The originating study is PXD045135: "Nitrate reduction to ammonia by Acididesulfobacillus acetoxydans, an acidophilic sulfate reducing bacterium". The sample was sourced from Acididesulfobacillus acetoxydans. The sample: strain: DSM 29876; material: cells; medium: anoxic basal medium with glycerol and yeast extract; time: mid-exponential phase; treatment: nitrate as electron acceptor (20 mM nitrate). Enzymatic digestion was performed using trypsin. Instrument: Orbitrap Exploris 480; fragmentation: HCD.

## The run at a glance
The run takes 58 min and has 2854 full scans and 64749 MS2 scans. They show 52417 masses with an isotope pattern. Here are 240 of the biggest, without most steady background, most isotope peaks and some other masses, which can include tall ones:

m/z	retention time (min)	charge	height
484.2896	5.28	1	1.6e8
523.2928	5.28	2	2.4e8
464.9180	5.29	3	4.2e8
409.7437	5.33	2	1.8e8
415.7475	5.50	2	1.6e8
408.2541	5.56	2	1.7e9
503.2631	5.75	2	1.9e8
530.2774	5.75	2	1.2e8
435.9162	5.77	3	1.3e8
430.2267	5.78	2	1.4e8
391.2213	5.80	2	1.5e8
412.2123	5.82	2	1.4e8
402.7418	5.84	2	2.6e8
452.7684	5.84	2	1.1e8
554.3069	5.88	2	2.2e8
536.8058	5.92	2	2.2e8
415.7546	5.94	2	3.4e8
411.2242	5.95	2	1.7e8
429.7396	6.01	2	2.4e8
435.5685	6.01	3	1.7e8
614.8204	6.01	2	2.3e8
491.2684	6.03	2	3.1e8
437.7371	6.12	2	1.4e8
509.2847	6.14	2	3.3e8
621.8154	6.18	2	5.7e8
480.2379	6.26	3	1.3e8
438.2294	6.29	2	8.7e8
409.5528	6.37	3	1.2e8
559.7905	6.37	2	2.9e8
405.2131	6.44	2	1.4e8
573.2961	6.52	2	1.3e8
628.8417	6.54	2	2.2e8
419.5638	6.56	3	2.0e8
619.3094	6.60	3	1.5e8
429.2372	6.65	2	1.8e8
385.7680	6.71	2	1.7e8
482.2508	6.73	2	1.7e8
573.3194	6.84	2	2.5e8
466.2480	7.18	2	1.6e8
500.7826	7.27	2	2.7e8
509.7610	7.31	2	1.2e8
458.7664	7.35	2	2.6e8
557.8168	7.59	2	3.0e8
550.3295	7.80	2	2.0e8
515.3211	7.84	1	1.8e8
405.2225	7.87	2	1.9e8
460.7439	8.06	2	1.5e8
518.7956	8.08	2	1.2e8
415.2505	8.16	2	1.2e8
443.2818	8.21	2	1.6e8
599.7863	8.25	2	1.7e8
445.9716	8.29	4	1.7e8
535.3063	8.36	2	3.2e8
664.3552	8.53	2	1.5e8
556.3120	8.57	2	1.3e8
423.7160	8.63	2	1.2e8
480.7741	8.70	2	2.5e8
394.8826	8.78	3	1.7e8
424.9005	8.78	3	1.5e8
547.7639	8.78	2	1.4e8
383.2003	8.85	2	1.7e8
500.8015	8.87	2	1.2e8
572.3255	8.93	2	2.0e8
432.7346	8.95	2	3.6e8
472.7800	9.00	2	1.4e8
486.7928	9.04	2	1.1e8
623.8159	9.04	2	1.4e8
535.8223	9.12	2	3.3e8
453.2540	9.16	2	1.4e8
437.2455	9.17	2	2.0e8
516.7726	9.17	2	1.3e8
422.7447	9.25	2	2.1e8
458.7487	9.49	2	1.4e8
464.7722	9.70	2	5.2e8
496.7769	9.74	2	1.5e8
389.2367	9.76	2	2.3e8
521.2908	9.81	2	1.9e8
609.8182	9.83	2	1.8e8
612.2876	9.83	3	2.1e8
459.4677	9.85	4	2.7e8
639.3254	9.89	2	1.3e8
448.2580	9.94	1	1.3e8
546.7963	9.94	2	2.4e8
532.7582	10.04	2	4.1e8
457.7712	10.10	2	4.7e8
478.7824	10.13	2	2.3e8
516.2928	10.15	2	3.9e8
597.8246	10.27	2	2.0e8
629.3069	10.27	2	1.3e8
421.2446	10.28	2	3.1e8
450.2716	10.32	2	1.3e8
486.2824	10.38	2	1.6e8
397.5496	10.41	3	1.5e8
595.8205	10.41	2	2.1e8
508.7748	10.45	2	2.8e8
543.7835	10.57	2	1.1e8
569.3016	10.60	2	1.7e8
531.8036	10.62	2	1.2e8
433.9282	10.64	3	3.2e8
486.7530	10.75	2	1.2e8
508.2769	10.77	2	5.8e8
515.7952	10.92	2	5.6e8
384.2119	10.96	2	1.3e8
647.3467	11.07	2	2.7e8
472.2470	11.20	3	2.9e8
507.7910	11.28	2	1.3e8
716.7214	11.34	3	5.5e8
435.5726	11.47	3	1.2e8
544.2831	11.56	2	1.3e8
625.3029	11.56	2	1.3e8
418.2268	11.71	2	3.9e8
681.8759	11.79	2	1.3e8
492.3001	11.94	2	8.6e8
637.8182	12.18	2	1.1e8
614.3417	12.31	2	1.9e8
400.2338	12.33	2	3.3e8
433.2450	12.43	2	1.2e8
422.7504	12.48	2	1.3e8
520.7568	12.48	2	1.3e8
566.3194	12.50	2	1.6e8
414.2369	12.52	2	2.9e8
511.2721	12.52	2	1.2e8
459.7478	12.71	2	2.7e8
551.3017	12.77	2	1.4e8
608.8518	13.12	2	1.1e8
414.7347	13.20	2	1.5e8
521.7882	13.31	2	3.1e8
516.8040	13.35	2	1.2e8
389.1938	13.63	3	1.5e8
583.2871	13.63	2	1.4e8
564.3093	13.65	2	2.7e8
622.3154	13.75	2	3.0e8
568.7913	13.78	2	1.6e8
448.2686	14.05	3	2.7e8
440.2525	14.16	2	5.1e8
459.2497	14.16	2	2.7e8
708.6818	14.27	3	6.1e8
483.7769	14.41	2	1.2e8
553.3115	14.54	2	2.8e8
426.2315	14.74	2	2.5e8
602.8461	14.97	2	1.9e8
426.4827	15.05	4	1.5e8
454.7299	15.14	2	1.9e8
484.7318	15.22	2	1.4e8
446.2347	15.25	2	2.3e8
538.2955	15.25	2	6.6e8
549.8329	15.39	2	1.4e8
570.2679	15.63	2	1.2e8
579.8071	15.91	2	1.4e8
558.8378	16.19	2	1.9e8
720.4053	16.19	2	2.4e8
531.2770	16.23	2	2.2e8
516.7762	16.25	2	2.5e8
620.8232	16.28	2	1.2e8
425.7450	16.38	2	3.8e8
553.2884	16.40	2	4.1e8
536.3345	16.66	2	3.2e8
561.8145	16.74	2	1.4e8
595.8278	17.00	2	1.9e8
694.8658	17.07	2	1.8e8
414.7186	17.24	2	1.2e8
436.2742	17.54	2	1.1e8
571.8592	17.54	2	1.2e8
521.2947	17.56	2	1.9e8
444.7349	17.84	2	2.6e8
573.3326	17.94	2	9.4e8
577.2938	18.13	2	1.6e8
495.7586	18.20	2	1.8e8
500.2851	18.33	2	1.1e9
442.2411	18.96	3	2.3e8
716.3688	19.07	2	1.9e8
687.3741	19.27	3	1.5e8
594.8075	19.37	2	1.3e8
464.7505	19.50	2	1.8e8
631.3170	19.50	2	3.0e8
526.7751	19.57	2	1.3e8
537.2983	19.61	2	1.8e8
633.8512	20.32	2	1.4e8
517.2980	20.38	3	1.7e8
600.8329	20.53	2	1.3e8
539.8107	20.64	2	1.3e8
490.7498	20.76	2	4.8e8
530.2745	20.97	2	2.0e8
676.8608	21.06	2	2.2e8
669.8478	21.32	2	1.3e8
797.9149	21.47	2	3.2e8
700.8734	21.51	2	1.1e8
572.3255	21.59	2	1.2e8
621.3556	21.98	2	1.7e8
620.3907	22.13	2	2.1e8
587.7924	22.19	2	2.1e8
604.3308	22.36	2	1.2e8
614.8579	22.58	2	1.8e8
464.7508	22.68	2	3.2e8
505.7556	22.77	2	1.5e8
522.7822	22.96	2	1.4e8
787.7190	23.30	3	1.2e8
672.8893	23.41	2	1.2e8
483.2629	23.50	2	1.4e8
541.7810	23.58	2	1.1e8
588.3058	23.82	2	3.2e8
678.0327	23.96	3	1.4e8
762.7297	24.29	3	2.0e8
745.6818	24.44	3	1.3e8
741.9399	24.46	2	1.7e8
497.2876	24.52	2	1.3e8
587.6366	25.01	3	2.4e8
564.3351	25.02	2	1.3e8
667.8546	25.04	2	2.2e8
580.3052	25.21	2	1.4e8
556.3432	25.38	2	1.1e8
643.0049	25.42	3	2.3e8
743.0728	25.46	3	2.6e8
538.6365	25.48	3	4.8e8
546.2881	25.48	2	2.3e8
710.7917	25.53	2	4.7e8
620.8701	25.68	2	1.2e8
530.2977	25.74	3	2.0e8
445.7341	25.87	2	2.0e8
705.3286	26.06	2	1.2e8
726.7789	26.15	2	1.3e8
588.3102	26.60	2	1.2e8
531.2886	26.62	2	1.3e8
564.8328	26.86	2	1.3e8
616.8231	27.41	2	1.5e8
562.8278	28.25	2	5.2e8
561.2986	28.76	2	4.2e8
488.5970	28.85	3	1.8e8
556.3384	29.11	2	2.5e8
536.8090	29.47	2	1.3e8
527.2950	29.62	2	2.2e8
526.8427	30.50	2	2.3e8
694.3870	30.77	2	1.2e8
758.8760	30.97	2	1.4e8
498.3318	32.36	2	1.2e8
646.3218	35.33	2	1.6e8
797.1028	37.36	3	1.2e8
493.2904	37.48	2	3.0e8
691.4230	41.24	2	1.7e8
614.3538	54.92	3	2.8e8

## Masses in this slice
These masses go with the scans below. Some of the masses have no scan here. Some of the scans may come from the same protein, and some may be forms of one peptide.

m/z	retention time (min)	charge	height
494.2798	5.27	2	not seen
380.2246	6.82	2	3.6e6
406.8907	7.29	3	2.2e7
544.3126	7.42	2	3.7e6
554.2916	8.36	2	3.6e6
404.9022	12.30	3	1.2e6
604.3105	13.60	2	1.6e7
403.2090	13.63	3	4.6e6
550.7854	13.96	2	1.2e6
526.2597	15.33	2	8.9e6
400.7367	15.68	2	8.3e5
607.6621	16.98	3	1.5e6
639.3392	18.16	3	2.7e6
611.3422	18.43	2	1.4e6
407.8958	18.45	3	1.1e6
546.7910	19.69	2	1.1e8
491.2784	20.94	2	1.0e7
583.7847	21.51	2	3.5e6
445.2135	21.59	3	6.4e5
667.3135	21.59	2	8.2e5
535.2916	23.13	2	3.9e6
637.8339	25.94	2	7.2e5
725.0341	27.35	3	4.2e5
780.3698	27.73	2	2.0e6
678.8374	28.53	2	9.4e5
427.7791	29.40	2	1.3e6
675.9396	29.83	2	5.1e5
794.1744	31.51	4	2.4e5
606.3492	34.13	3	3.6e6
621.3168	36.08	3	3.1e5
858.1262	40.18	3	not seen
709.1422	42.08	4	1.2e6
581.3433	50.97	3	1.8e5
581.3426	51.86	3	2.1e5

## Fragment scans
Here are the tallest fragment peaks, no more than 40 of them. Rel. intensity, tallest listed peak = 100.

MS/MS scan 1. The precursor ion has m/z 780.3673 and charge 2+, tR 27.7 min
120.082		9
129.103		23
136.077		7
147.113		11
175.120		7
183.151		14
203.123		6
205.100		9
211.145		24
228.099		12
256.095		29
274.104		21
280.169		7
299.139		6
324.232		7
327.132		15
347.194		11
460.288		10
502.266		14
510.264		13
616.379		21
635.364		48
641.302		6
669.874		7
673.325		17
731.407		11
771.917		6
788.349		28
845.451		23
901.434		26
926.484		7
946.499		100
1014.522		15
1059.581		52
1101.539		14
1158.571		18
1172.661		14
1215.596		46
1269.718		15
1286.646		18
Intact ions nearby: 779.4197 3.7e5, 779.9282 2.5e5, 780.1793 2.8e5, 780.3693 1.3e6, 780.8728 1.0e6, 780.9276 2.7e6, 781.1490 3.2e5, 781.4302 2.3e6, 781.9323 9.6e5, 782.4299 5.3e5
Best candidate: DGTAGGSLIDYYAEK
Reliability: 0.99
Ions assigned: y11 (1215.596), b3-H2O (256.095), y6 (788.349), y7 (901.434), y1-H2O (129.103), b3 (274.104), y12 (1286.646), y10 (1158.571), y5 (673.325), b4-H2O (327.132), y8 (1014.522), y9 (1101.539), y4 (510.264), y1 (147.113), y3 (347.194), Y immonium (136.077), b8-H2O (641.302)
Likely interfering peptide: FGSPLITNDGVTIAR/2 at m/z 780.93, with y1 (175.120), b2 (205.100), y4 (460.288), b5 (502.266), y6 (616.379), y7 (731.407), y8 (845.451), y9 (946.499), y10 (1059.581), y12 (1269.718)

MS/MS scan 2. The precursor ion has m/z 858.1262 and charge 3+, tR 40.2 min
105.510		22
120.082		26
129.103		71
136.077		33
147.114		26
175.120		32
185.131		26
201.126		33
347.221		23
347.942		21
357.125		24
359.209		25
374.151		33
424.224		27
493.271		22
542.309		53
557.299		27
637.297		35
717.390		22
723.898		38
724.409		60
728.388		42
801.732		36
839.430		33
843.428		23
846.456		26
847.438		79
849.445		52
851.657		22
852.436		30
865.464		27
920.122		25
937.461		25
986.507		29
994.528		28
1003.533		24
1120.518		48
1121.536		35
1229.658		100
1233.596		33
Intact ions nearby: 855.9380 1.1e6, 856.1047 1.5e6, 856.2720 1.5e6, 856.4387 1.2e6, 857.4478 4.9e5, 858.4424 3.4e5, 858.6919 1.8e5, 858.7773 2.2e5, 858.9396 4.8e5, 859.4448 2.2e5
Best candidate: KVSGLTAQAEQLLLNYDWPGNVR
Reliability: 0.90
Ions assigned: y5 (542.309), y9 (1120.518), y6 (728.388), y10 (1233.596), Y immonium (136.077), y1 (175.120), precursor-NH3^3 (852.436), b16^2 (865.464), b11^2 (557.299), b10^2 (493.271)

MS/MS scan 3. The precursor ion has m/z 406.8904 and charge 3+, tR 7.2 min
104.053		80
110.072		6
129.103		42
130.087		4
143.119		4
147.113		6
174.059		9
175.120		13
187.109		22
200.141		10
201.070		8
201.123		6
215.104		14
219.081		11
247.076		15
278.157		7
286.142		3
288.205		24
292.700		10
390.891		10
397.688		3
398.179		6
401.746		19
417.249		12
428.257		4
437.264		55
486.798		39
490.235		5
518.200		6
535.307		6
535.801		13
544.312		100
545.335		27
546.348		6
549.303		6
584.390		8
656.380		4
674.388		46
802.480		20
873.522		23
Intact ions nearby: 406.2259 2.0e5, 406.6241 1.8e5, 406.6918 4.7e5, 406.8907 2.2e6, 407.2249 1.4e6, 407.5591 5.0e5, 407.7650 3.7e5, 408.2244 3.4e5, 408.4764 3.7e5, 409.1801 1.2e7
Best candidate: MDVAKEKELR
Reliability: 0.99
Ions assigned: y9^2 (544.312), M immonium (104.053), y7^2 (437.264), y5 (674.388), y8^2 (486.798), y2 (288.205), y7 (873.522), internal-DV-CO (187.109), y6 (802.480), y6^2 (401.746), b2 (247.076), internal-DV (215.104), y9-NH3^2 (535.801), y1 (175.120), y3 (417.249), a2 (219.081), internal-AK (200.141), y9-H2O^2 (535.307), y7-H2O^2 (428.257), y5-H2O (656.380), internal-DVA (286.142)

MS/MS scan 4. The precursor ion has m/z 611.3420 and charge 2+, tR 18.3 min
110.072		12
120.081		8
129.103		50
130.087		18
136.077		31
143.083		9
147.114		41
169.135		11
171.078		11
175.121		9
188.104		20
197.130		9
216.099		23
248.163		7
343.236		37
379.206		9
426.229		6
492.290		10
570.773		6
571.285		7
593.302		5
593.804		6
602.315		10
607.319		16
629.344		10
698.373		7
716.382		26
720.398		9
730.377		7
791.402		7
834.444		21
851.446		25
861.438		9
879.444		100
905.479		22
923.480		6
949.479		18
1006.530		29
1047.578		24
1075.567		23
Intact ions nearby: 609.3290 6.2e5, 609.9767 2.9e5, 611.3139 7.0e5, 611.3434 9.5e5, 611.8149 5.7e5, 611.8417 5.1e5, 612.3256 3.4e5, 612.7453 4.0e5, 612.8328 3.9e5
Best candidate: IRDIMSYPVK
Reliability: 0.90
Ions assigned: b7 (879.444), y1-H2O (129.103), y1 (147.114), y3 (343.236), Y immonium (136.077), b6 (716.382), a7 (851.446), a9 (1047.578), b9 (1075.567), y1-NH3 (130.087), internal-PV-CO (169.135), b5 (629.344), internal-PV (197.130), b7-H2O (861.438), b6-H2O (698.373)
Likely interfering peptide: NTTANIDIMTK/2 at m/z 611.31, with b2 (216.099), y2 (248.163), y3 (379.206), y4 (492.290), y5 (607.319), y6 (720.398), y7 (834.444), y8 (905.479), y9 (1006.530)

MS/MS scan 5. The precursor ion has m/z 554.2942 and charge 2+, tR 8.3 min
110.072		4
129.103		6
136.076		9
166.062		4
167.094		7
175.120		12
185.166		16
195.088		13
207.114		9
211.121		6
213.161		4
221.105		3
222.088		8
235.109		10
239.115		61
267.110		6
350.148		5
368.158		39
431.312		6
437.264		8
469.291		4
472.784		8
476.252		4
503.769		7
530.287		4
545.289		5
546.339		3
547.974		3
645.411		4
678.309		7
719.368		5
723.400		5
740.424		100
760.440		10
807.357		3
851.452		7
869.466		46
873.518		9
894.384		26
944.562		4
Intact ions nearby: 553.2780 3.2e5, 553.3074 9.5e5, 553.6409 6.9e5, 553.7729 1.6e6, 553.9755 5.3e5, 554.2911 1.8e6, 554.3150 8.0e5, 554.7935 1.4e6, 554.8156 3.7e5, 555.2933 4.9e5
Best candidate: THEPIFAHR
Reliability: 0.99
Ions assigned: y6 (740.424), b2 (239.115), y7 (869.466), b3 (368.158), y1 (175.120), y7-H2O (851.452), y8^2 (503.769), internal-HE (267.110), a2 (211.121), y6-NH3 (723.400), b3-H2O (350.148), precursor-H2O^2 (545.289), H immonium (110.072), y4 (530.287), b2-H2O (221.105)
Likely interfering peptide: VLSESDAETR/2 at m/z 553.77, with b2 (213.161), y4 (476.252), y6 (678.309), y7 (807.357), y8 (894.384)

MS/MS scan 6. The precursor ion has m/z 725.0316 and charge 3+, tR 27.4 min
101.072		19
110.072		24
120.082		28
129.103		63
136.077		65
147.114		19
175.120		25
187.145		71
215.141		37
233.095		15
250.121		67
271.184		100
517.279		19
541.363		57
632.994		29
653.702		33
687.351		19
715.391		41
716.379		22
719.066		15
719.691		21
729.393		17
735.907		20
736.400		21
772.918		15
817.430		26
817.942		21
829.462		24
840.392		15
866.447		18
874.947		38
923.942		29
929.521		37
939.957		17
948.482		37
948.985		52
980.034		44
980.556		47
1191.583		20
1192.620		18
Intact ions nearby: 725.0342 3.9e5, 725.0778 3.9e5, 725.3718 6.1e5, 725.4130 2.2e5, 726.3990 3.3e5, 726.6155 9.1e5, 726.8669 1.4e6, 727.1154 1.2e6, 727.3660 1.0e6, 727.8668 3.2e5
Best candidate: NYFDYSKEELLDDPRIR
Reliability: 0.90
Ions assigned: y4^2 (271.184), a2 (250.121), Y immonium (136.077), y4 (541.363), y15^2+i (948.985), y8-NH3 (980.556), y14^2 (874.947), y15^2 (948.482), F immonium (120.082), y13^2 (817.430), y1 (175.120), y12^2 (735.907), y14-NH3^2 (866.447), y15-NH3^2 (939.957)

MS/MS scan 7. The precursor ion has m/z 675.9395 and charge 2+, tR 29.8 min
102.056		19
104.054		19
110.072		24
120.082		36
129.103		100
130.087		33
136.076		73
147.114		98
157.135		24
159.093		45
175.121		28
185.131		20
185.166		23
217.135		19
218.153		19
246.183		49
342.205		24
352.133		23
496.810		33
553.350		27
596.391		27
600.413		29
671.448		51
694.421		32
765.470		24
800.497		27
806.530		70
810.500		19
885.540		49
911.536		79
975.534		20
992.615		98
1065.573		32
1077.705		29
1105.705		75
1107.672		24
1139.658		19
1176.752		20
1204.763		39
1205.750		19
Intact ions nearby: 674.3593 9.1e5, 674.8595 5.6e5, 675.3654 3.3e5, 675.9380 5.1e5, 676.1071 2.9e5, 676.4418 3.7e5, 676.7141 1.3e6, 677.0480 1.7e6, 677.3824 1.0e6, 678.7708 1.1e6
Best candidate: ILNRVPLWLVK
Reliability: 0.99
Ions assigned: y1-H2O (129.103), b8 (992.615), y1 (147.114), b9 (1105.705), b7 (806.530), y2 (246.183), W immonium (159.093), b10 (1204.763), b8^2 (496.810), y1-NH3 (130.087), a9 (1077.705), b9^2 (553.350), b5 (596.391), y9-NH3 (1107.672)
Likely interfering peptide: KPLLGNAAEGNYEAVVALAK/3 at m/z 676.71, with y2 (218.153), y6 (600.413), y7 (671.448), b8 (765.470), y8 (800.497), b11 (1065.573)

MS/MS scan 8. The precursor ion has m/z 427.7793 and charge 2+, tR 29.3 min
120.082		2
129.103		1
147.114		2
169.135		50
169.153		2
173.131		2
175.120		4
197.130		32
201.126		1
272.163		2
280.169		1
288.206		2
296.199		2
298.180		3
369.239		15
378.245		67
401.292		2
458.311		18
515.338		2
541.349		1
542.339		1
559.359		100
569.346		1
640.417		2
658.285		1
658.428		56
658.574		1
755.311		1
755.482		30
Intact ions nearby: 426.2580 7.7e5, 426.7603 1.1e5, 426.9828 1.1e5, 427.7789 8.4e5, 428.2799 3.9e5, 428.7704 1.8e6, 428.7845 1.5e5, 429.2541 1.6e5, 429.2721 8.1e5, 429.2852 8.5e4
Best candidate: VPLWLVK
Reliability: 0.35
Ions assigned: y6^2 (378.245), y5 (658.428), a2 (169.135), b2 (197.130), y6 (755.482), y1 (147.114), y1-H2O (129.103)

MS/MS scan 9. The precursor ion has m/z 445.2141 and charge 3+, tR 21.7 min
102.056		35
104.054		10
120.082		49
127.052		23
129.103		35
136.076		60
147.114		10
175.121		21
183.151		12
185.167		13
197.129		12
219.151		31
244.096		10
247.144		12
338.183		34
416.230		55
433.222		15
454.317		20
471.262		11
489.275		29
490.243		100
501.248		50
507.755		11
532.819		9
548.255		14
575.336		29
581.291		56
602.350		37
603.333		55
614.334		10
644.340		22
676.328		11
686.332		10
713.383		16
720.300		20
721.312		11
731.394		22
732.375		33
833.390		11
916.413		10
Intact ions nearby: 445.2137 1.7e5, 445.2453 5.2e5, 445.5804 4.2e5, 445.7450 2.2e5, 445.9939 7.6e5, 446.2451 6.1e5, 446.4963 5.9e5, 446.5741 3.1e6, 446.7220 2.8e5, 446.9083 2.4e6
Best candidate: GDFREDLYYR
Reliability: 0.99
Ions assigned: Y immonium (136.076), y8^2 (581.291), y3 (501.248), F immonium (120.082), E immonium (102.056), y2 (338.183), y1 (175.121), b6 (720.300), b7 (833.390), y7^2 (507.755), y4 (614.334)
Likely interfering peptide: RFEGLEIENVK/3 at m/z 445.24, with y1 (147.114), b3 (433.222), b4 (490.243), y5 (602.350), y6 (731.394), b6 (732.375)

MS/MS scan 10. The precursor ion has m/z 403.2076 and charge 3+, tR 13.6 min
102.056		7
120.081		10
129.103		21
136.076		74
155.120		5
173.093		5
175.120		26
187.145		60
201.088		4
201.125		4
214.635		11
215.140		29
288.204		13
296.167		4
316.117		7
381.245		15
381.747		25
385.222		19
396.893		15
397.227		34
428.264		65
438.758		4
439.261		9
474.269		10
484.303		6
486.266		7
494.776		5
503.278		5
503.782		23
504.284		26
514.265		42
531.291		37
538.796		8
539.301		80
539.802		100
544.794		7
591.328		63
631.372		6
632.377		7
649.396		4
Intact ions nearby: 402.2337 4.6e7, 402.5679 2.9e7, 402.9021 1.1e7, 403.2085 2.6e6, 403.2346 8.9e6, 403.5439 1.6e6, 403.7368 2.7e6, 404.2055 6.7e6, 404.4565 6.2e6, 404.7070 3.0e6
Best candidate: RLDEYGGELR
Reliability: 0.99
Ions assigned: Y immonium (136.076), b4 (514.265), y5 (531.291), y1 (175.120), b3 (385.222), y2 (288.204), y4 (474.269), a4 (486.266), E immonium (102.056)

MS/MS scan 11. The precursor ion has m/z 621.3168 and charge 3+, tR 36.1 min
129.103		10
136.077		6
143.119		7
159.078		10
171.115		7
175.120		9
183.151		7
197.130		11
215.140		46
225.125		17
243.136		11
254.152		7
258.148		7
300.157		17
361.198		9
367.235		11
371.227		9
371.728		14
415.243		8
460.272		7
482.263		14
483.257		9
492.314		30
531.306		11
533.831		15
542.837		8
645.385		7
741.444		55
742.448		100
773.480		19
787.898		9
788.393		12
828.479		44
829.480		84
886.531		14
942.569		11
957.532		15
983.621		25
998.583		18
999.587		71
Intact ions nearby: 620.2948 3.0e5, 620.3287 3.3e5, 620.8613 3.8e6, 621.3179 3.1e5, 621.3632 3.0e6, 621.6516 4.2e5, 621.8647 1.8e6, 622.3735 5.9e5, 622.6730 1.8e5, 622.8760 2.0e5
Best candidate: STVGAGDSMVAGFLHGLSR
Reliability: 0.60
Ions assigned: y7 (829.480), y9 (957.532), y16^2+i (788.393), y1 (175.120), y16^2 (787.898), y7^2 (415.243)
Likely interfering peptide: ELGLSPLAVWR/2 at m/z 620.86, with b2 (243.136), b3 (300.157), y3 (460.272), y4 (531.306), y6 (741.444), y7 (828.479), y9 (998.583)

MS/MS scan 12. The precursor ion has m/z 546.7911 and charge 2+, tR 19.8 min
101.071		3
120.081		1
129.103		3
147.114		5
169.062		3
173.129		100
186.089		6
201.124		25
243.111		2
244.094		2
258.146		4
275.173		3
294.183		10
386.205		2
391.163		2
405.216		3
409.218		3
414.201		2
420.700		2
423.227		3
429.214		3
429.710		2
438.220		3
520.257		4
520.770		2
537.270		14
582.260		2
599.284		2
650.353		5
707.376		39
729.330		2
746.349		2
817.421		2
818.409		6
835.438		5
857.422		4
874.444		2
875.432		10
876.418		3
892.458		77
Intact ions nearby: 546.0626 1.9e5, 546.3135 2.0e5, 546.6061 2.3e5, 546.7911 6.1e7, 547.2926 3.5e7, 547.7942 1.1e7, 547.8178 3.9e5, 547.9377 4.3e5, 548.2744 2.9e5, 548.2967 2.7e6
Best candidate: SLGQGINEFK
Reliability: 0.99
Ions assigned: a2 (173.129), y8 (892.458), y6 (707.376), b2 (201.124), y4 (537.270), y2 (294.183), y8-NH3 (875.432), internal-GQ (186.089), y7-NH3 (818.409), y1 (147.114), y7 (835.438), y5 (650.353), b3 (258.146), y3 (423.227), y7-H2O^2 (409.218), y1-H2O (129.103), y8-NH3^2 (438.220), Q immonium (101.071), y3-H2O (405.216), internal-GINE (414.201), internal-NE (244.094), internal-GQG (243.111), internal-NEF (391.163), y8-H2O (874.444), b4 (386.205), y7-H2O (817.421), F immonium (120.081)

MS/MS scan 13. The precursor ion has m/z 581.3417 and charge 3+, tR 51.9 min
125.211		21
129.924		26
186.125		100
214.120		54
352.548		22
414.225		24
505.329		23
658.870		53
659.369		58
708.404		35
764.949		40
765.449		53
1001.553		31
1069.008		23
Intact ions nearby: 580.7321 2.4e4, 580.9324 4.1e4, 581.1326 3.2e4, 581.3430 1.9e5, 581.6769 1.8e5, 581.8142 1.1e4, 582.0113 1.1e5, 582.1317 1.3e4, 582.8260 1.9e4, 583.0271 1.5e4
Best candidate: NVLVTTIDKVLNWAR
Reliability: 0.90
Ions assigned: a2 (186.125), y5 (659.369), b2 (214.120), y11^2 (658.870), y13^2+i (765.449), y13^2 (764.949), y12^2 (708.404), y8 (1001.553), y3-H2O (414.225)

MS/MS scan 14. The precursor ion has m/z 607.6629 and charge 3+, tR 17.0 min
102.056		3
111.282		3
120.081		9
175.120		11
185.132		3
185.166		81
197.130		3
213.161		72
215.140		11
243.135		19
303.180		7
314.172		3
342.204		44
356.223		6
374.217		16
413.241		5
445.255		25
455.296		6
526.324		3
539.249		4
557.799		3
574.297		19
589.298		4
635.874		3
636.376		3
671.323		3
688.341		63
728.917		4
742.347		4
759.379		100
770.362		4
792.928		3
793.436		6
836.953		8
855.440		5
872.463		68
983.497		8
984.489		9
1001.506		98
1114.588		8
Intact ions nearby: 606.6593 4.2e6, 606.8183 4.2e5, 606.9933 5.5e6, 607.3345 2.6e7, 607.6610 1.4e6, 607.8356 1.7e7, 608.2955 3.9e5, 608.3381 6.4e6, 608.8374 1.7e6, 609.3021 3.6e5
Best candidate: GLPVQ[Deamidated]EIVQALGGSGHEK selected as M+1
Reliability: 0.20
Runners-up: GLPVQEIVQALGGSGHEK selected as M+2 (0.15); GLPVQEIVQ[Deamidated]ALGGSGHEK selected as M+1 (0.10)
Ions assigned for the leading candidate: y10 (983.497), y9 (855.440), y5-H2O (539.249), E immonium (102.056), y7 (671.323)

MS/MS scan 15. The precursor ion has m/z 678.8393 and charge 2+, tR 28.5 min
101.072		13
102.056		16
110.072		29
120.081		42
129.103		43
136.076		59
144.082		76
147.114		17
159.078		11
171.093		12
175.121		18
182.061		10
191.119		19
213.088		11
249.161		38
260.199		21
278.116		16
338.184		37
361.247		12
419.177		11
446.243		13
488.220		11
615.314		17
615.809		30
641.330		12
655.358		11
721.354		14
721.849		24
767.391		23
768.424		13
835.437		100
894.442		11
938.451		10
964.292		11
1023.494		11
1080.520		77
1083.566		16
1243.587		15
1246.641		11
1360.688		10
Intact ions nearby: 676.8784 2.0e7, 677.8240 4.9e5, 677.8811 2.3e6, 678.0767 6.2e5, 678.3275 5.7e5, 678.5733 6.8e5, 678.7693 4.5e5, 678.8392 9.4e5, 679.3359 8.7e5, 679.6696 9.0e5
Best candidate: IYGGMPLSSFER
Reliability: 0.90
Ions assigned: y7 (835.437), y10 (1080.520), Y immonium (136.076), F immonium (120.081), a2 (249.161), y1 (175.121), E immonium (102.056), internal-YGG (278.116), y11 (1243.587), y6-NH3 (721.354), y9 (1023.494)

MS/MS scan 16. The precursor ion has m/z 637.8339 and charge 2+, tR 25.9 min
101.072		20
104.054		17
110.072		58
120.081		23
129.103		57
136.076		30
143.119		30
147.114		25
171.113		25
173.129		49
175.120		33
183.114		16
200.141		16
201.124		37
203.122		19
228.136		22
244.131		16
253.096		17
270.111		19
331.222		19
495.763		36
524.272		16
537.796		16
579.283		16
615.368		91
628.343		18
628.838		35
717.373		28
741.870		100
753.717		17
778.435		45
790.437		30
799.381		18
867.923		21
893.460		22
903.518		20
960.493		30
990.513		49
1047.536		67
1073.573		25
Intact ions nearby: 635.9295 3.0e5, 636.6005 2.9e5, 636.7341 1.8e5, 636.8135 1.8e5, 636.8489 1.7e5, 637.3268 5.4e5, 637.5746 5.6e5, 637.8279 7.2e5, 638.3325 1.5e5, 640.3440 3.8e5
Best candidate: GAVGPDYPVLMR
Reliability: 0.99
Ions assigned: y5 (615.368), y9 (1047.536), y8 (990.513), y6 (778.435), y8^2 (495.763), y1 (175.120), Y immonium (136.076), b3 (228.136), y7 (893.460), a2 (101.072), internal-GPD (270.111), M immonium (104.054), a3 (200.141), y9^2 (524.272)

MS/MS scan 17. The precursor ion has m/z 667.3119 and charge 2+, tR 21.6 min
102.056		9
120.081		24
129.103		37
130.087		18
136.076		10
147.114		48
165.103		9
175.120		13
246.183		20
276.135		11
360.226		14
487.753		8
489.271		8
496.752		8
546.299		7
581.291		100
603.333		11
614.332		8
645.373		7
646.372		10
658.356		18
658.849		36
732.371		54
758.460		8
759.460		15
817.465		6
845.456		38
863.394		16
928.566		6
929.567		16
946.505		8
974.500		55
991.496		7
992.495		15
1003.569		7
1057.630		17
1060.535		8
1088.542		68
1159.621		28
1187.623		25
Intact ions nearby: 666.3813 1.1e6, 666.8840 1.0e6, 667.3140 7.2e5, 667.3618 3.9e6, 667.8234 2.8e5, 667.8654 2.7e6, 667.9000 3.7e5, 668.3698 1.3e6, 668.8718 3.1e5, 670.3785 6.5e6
The same neutral mass as scan 9, in a different charge state and at about the same time. Shared peaks include scan 9's y1, y4 and y8^2.
Best candidate: GDFREDLYYR
Reliability: 0.90
Ions assigned: y8^2 (581.291), F immonium (120.081), y1 (175.120), Y immonium (136.076), E immonium (102.056), y4 (614.332)
Likely interfering peptide: RFEGLEIENVK/2 at m/z 667.36, with y1 (147.114), y2 (246.183), y3 (360.226), b6 (732.371), b7 (845.456), b8 (974.500), b9 (1088.542)

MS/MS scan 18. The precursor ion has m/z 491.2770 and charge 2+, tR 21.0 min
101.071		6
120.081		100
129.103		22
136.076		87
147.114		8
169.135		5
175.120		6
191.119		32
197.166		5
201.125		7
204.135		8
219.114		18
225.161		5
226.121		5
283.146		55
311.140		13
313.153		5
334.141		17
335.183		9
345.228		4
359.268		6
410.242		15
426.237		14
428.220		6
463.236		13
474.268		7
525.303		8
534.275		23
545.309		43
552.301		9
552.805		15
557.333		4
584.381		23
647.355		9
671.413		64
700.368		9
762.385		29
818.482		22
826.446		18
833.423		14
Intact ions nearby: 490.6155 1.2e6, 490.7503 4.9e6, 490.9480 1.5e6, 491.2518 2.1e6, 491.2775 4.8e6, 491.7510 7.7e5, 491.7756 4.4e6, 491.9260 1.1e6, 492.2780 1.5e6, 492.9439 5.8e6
Best candidate: YFSPQLVK
Reliability: 0.99
Ions assigned: F immonium (120.081), Y immonium (136.076), y6 (671.413), a2 (283.146), y5 (584.381), y7 (818.482), y1-H2O (129.103), internal-SPQL (426.237), b2 (311.140), y1 (147.114), Q immonium (101.071), y3 (359.268), internal-PQ (226.121), internal-SPQ (313.153)
Likely interfering peptide: FADIAGAMGK/2 at m/z 490.75, with y2 (204.135), b2 (219.114), b3 (334.141), y5 (463.236), y6 (534.275), y7 (647.355), y8 (762.385), y9 (833.423)

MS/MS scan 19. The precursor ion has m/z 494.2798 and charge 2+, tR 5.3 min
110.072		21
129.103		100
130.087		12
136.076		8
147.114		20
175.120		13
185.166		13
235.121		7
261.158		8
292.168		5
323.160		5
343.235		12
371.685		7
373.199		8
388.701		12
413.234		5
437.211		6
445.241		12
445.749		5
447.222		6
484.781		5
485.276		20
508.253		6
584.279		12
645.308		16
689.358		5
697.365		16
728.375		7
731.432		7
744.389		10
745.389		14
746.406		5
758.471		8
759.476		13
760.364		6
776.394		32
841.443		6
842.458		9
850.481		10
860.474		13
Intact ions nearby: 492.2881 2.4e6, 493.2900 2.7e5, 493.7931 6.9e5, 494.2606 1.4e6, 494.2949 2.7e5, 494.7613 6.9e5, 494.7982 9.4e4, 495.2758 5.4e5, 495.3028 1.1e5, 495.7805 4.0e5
Best candidate: HGLEHAPVK
Reliability: 0.90
Ions assigned: y1-H2O (129.103), H immonium (110.072), y1 (147.114), precursor-H2O^2 (485.276), b6 (645.308), y1-NH3 (130.087), y3 (343.235), y8 (850.481), b7^2 (371.685), b4 (437.211), b8 (841.443), b6^2 (323.160)

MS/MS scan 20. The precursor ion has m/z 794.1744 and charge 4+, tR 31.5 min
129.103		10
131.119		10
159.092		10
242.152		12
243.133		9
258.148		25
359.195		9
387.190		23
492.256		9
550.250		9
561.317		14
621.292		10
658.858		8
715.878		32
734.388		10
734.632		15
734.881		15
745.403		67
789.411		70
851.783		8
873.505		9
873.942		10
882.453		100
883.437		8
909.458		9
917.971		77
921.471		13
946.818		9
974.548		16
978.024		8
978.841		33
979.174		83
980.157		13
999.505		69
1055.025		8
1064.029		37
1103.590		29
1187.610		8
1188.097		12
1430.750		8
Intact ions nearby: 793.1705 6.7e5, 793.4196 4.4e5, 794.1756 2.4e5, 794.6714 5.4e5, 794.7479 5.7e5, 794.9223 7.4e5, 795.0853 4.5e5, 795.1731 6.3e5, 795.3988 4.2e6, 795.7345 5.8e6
Best candidate: unassigned

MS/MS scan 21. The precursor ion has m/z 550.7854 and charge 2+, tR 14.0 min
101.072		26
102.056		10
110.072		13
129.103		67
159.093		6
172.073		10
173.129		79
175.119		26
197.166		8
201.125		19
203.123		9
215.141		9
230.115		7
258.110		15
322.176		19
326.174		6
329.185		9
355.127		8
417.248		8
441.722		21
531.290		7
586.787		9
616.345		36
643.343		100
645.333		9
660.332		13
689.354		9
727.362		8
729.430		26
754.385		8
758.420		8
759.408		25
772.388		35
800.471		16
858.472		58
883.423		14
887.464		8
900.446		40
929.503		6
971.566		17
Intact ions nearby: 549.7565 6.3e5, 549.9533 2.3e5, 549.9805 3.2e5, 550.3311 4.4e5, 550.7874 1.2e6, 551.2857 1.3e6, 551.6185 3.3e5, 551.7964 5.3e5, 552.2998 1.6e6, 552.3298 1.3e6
Best candidate: SIQEPEIER
Reliability: 0.99
Ions assigned: y5 (643.343), a2 (173.129), y7 (900.446), y6 (772.388), Q immonium (101.072), y1 (175.119), y7-H2O^2 (441.722), y5^2 (322.176), b2 (201.125), internal-QE (258.110), y7-NH3 (883.423), E immonium (102.056), b3 (329.185), y3 (417.248), internal-QE-CO (230.115)

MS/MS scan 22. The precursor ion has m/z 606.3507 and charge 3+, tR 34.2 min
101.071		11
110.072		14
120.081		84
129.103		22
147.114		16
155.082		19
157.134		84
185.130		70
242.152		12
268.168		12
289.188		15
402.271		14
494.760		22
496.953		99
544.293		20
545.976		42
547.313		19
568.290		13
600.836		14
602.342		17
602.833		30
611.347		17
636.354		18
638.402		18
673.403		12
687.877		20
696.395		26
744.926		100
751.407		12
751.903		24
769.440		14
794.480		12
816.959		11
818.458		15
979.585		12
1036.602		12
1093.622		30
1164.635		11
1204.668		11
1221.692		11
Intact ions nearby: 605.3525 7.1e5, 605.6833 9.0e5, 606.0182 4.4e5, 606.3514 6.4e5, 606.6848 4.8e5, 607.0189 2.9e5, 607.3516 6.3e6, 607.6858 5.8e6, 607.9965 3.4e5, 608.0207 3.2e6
Best candidate: ALLQQVLDNGKTELFK
Reliability: 0.60
Ions assigned: a2 (157.134), F immonium (120.081), b2 (185.130), y13-NH3^2 (751.903), y1-H2O (129.103), y12-NH3^2 (687.877), y1 (147.114), y13-H2O^2 (751.407), y14^2 (816.959), Q immonium (101.071), y10 (1164.635)

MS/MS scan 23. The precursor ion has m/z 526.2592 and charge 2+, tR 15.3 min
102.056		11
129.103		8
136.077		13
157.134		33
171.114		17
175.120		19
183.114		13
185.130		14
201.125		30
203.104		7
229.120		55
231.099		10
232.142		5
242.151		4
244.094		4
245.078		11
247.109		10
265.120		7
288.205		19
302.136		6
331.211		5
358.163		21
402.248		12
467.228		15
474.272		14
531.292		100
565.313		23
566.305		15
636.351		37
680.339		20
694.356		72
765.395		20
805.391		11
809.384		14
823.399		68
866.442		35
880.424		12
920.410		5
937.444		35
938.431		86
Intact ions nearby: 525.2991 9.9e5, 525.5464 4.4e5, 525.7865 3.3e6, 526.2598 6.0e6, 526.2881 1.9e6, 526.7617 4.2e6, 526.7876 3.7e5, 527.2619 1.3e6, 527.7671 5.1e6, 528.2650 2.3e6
Compared with scan 10, the neutral mass is about 156.10 Da lighter. Shared peaks include that scan's y1, y2, y4 and y5. Moved by the same mass: scan 10's b3 to 229.120 (b2 here), b4 to 358.163 (b3 here).
Best candidate: LDEYGGELR
Reliability: 0.99
Ions assigned: y5 (531.292), y8 (938.431), y6 (694.356), y7 (823.399), b2 (229.120), a2 (201.125), b3 (358.163), y2 (288.205), y1 (175.120), y4 (474.272), Y immonium (136.077), E immonium (102.056), internal-DE (245.078), y7-H2O (805.391), y8-H2O (920.410), internal-GGE (244.094)
Likely interfering peptide: ALTEAYAVGR/2 at m/z 525.79, with b2 (185.130), y2 (232.142), y3 (331.211), y4 (402.248), y5 (565.313), y6 (636.351), y7 (765.395), y8 (866.442)

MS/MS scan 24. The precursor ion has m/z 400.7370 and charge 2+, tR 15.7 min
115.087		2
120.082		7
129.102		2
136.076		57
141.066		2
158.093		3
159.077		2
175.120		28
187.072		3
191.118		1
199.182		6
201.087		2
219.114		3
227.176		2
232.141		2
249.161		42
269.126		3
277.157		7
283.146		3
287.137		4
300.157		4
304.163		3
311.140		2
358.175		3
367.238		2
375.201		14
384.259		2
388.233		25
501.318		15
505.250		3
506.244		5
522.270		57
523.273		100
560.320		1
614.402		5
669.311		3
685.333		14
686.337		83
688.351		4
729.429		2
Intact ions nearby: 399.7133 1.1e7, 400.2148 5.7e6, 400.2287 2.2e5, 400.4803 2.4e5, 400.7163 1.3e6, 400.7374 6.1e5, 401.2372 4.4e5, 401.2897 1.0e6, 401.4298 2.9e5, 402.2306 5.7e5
Best candidate: ADLIGVGR
Reliability: 0.99
Ions assigned: y1 (175.120), y4 (388.233), y5 (501.318), y6 (614.402), b3 (300.157), y1-NH3 (158.093), b2 (187.072), y7 (729.429), y2 (232.141), a2 (159.077)

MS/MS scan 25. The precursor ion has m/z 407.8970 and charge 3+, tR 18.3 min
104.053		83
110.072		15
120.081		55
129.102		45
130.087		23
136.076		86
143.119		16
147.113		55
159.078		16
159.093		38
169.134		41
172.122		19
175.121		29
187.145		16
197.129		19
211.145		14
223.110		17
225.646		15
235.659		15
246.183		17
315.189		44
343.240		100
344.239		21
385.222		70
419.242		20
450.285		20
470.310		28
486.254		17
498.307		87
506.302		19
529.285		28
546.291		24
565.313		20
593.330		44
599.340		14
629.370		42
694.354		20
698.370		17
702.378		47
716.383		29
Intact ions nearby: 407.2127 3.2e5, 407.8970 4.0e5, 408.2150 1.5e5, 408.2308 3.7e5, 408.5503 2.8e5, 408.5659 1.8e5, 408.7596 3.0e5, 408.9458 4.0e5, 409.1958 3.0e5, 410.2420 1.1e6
Same neutral mass as scan 4, in a different charge state and at about the same time. The peaks in common include scan 4's b6, y1 and y3.
Best candidate: IRDIMSYPVK
Reliability: 0.99
Ions assigned: y3 (343.240), b4 (498.307), Y immonium (136.076), M immonium (104.053), b3 (385.222), y1 (147.113), y1-H2O (129.102), y5 (593.330), internal-PV-CO (169.134), b6 (716.383), a4 (470.310), b9-H2O^2 (529.285), y9-NH3^2 (546.291), y1-NH3 (130.087), internal-PV (197.129), y3^2 (172.122), y4 (506.302), b6-H2O (698.370), y2 (246.183)

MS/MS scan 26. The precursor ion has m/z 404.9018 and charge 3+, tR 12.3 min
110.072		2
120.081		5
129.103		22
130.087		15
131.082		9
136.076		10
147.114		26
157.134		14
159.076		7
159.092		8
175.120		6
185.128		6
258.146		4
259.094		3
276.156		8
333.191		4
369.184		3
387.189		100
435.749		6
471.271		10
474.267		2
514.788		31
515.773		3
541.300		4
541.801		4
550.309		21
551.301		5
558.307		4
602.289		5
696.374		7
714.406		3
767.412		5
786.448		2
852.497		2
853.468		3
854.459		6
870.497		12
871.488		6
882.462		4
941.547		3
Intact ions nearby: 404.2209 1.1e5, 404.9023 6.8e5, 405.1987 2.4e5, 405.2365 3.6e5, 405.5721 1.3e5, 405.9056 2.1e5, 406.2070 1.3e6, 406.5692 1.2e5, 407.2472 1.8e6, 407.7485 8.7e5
Best candidate: LASAGVRPQWK
Reliability: 0.99
Ions assigned: y9^2 (514.788), y1 (147.114), y1-H2O (129.103), y10^2 (550.309), y1-NH3 (130.087), a2 (157.134), y7 (870.497), y8^2 (471.271), internal-AS-CO (131.082), W immonium (159.092), internal-AS (159.076), b2 (185.128), y7^2 (435.749), y10-NH3^2 (541.801), y10-H2O^2 (541.300), y2 (333.191), y4 (558.307), y5 (714.406), y8 (941.547), y7-NH3 (853.468)

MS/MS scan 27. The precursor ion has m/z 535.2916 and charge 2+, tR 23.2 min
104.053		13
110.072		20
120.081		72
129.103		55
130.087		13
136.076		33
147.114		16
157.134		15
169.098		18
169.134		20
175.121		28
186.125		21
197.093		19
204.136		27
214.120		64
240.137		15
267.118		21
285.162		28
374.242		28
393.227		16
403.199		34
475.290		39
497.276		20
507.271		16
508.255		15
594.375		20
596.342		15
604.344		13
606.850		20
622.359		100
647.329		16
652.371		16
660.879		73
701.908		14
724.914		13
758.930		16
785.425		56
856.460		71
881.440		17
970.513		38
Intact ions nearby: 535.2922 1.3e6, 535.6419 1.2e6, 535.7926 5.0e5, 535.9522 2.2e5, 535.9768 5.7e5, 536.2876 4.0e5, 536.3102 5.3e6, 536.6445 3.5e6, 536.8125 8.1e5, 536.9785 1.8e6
Best candidate: VNAYFTGLGK
Reliability: 0.99
Ions assigned: y6 (622.359), F immonium (120.081), y8 (856.460), b2 (214.120), y7 (785.425), y1-H2O (129.103), y5 (475.290), y9 (970.513), Y immonium (136.076), y4 (374.242), y2 (204.136), a2 (186.125), b2-NH3 (197.093), y1 (147.114), y6-H2O (604.344), y1-NH3 (130.087)

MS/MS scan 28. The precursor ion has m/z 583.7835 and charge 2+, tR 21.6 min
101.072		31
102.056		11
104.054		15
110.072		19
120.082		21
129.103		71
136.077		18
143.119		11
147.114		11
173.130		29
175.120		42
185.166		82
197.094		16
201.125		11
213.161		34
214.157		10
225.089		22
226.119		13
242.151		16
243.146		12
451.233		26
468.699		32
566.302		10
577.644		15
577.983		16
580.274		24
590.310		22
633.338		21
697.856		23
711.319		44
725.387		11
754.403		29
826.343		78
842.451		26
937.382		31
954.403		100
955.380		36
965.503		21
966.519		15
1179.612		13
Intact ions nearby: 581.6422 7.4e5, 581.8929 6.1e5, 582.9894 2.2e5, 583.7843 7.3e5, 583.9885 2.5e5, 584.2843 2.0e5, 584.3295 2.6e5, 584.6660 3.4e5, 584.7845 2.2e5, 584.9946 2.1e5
Best candidate: VLQDMEFER
Reliability: 0.99
Ions assigned: y7 (954.403), a2 (185.166), y6 (826.343), y5 (711.319), y1 (175.120), b2 (213.161), y7-H2O^2 (468.699), y7-NH3 (937.382), Q immonium (101.072), y3 (451.233), y4 (580.274), F immonium (120.082), internal-LQ (242.151), M immonium (104.054), E immonium (102.056), internal-LQ-CO (214.157)

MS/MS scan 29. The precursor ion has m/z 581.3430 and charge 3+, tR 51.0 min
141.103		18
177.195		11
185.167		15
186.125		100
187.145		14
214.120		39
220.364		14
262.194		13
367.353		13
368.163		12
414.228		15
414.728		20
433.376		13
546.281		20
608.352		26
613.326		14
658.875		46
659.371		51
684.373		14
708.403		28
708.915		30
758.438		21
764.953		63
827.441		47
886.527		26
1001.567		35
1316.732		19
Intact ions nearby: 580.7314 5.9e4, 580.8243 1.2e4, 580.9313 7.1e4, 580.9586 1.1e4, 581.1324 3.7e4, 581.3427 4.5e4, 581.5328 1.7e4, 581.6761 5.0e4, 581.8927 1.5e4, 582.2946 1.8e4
Same precursor as scan 13. The peaks in common include scan 13's b2, y5, y8, y11^2, y12^2 and y13^2.
Best candidate: NVLVTTIDKVLNWAR
Reliability: 0.99
Ions assigned: a2 (186.125), y13^2 (764.953), y5 (659.371), y11^2 (658.875), b2 (214.120), y8 (1001.567), y12^2 (708.403), y7 (886.527), y10^2 (608.352), y6 (758.438), y4 (546.281), y11 (1316.732), y3-H2O (414.228)

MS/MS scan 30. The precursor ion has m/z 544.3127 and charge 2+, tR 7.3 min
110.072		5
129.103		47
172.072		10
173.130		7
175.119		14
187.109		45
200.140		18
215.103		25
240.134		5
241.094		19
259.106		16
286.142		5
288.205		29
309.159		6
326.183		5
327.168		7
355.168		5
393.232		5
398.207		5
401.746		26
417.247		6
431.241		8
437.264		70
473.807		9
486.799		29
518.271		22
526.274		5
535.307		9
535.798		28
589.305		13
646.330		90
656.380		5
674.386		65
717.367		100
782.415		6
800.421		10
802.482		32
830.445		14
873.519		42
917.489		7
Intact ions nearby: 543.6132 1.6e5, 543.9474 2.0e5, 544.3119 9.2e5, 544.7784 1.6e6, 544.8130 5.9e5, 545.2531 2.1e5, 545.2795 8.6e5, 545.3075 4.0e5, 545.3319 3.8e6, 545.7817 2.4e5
Relative to scan 3, this peptide measures about 131.04 Da lighter. The peaks in common include that scan's y2, y3, y5, y6, y6^2, y7, y7^2 and y8^2.
Best candidate: DVAKEKELR
Reliability: 0.99
Ions assigned: y7^2 (437.264), y5 (674.386), a2 (187.109), y7 (873.519), y6 (802.482), y8^2 (486.799), y2 (288.205), precursor-NH3^2 (535.798), y6^2 (401.746), b2 (215.103), internal-AK (200.140), y1 (175.119), b7 (800.421), precursor-H2O^2 (535.307), y3 (417.247), b7-H2O (782.415), b3 (286.142), y5-H2O (656.380), y6-NH3^2 (393.232)
Likely interfering peptide: GNSLAGASGAAGR/2 at m/z 544.78, with b2 (172.072), b3 (259.106), y5 (431.241), y6 (518.271), y7 (589.305), y8 (646.330), y9 (717.367), y11 (917.489)

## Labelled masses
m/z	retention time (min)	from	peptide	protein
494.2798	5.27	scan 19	HGLEHAPVK	Alanine-tRNA ligase (A0A8S0Y3H2)
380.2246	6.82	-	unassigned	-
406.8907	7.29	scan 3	MDVAKEKELR	nuoB
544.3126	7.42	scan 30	DVAKEKELR	nuoB
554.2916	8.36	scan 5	THEPIFAHR	RNA polymerase sigma factor 54 interaction domain protein (A0A8S0W3N3)
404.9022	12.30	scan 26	LASAGVRPQWK	Alanine racemase (A0A8S0WL09)
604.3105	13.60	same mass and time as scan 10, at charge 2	RLDEYGGELR	NADH oxidase (A0A8S0W3M4)
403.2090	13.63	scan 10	RLDEYGGELR	NADH oxidase (A0A8S0W3M4)
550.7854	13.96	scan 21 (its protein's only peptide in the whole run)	SIQEPEIER	Bacillus/Clostridium Ger spore germination protein (A0A8S0WGB1) (rests on one peptide)
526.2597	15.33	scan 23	LDEYGGELR	NADH oxidase (A0A8S0W3M4)
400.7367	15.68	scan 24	ADLIGVGR	NADH oxidase (A0A8S0W3M4)
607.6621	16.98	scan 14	GLPVQ[Deamidated]EIVQALGGSGHEK selected as M+1 (only a guess)	Alanine-tRNA ligase (A0A8S0Y3H2), if the peptide is right
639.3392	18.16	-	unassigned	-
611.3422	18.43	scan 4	IRDIMSYPVK	Alanine-tRNA ligase (A0A8S0Y3H2)
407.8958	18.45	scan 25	IRDIMSYPVK	Alanine-tRNA ligase (A0A8S0Y3H2)
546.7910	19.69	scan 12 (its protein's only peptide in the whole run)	SLGQGINEFK	tatA (rests on one peptide)
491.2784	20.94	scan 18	YFSPQLVK	Ste24 endopeptidase (A0A8S0W831)
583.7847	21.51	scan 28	VLQDMEFER	RNA polymerase sigma factor 54 interaction domain protein (A0A8S0W3N3)
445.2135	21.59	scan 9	GDFREDLYYR	RNA polymerase sigma factor 54 interaction domain protein (A0A8S0W3N3)
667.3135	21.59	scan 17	GDFREDLYYR	RNA polymerase sigma factor 54 interaction domain protein (A0A8S0W3N3)
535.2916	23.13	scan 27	VNAYFTGLGK	Ste24 endopeptidase (A0A8S0W831)
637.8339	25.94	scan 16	GAVGPDYPVLMR	NADH oxidase (A0A8S0W3M4)
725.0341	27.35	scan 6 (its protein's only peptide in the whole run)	NYFDYSKEELLDDPRIR	Glucosamine-6-phosphate isomerase/6-phosphogluconolactonase (A0A8S0X4F7) (rests on one peptide)
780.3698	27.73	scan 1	DGTAGGSLIDYYAEK	NADH oxidase (A0A8S0W3M4)
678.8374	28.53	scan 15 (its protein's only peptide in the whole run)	IYGGMPLSSFER	Glycoside hydrolase/deacetylase, beta/alpha-barrel (A0A8S0WVK5) (rests on one peptide)
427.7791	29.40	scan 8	VPLWLVK (only a guess)	Alanine-tRNA ligase (A0A8S0Y3H2), if the peptide is right
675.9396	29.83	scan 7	ILNRVPLWLVK	Alanine-tRNA ligase (A0A8S0Y3H2)
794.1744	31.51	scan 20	unassigned	-
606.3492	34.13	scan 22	ALLQQVLDNGKTELFK (uncertain)	Alanine-tRNA ligase (A0A8S0Y3H2), if the peptide is right
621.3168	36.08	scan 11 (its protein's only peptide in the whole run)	STVGAGDSMVAGFLHGLSR (uncertain)	Tagatose-6-phosphate kinase (A0A8S0WEG8), if the peptide is right (rests on one peptide)
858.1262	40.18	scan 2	KVSGLTAQAEQLLLNYDWPGNVR	RNA polymerase sigma factor 54 interaction domain protein (A0A8S0W3N3)
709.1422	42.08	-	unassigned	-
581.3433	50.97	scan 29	NVLVTTIDKVLNWAR	nuoB
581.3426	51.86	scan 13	NVLVTTIDKVLNWAR	nuoB

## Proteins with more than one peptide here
- Scans 1, 10, 16, 23 and 24: 5 peptides of NADH oxidase (DEACI_1308, A0A8S0W3M4). These scans cover residues 32-46, 184-193, 208-219 and 306-313 of its 330 residues.
- Scans 2, 5, 9, 17 and 28: 4 peptides of RNA polymerase sigma factor 54 interaction domain protein (DEACI_2528, A0A8S0W3N3). These scans cover residues 223-231, 416-424, 452-461 and 497-519 of its 607 residues.
- Scans 3, 13, 29 and 30: 3 peptides of NADH-quinone oxidoreductase subunit B (nuoB, A0A8S0VY75). These scans cover residues 1-10 and 19-33 of its 173 residues.
- Scans 4, 7, 19 and 25: 3 peptides of Alanine-tRNA ligase (DEACI_2567, A0A8S0Y3H2). These scans cover residues 309-318, 364-372 and 760-770 of its 859 residues. Scans 8, 14 and 22 may belong here too.
- Scans 18 and 27: 2 peptides of Ste24 endopeptidase (DEACI_2096, A0A8S0W831). These scans cover residues 43-50 and 243-252 of its 409 residues.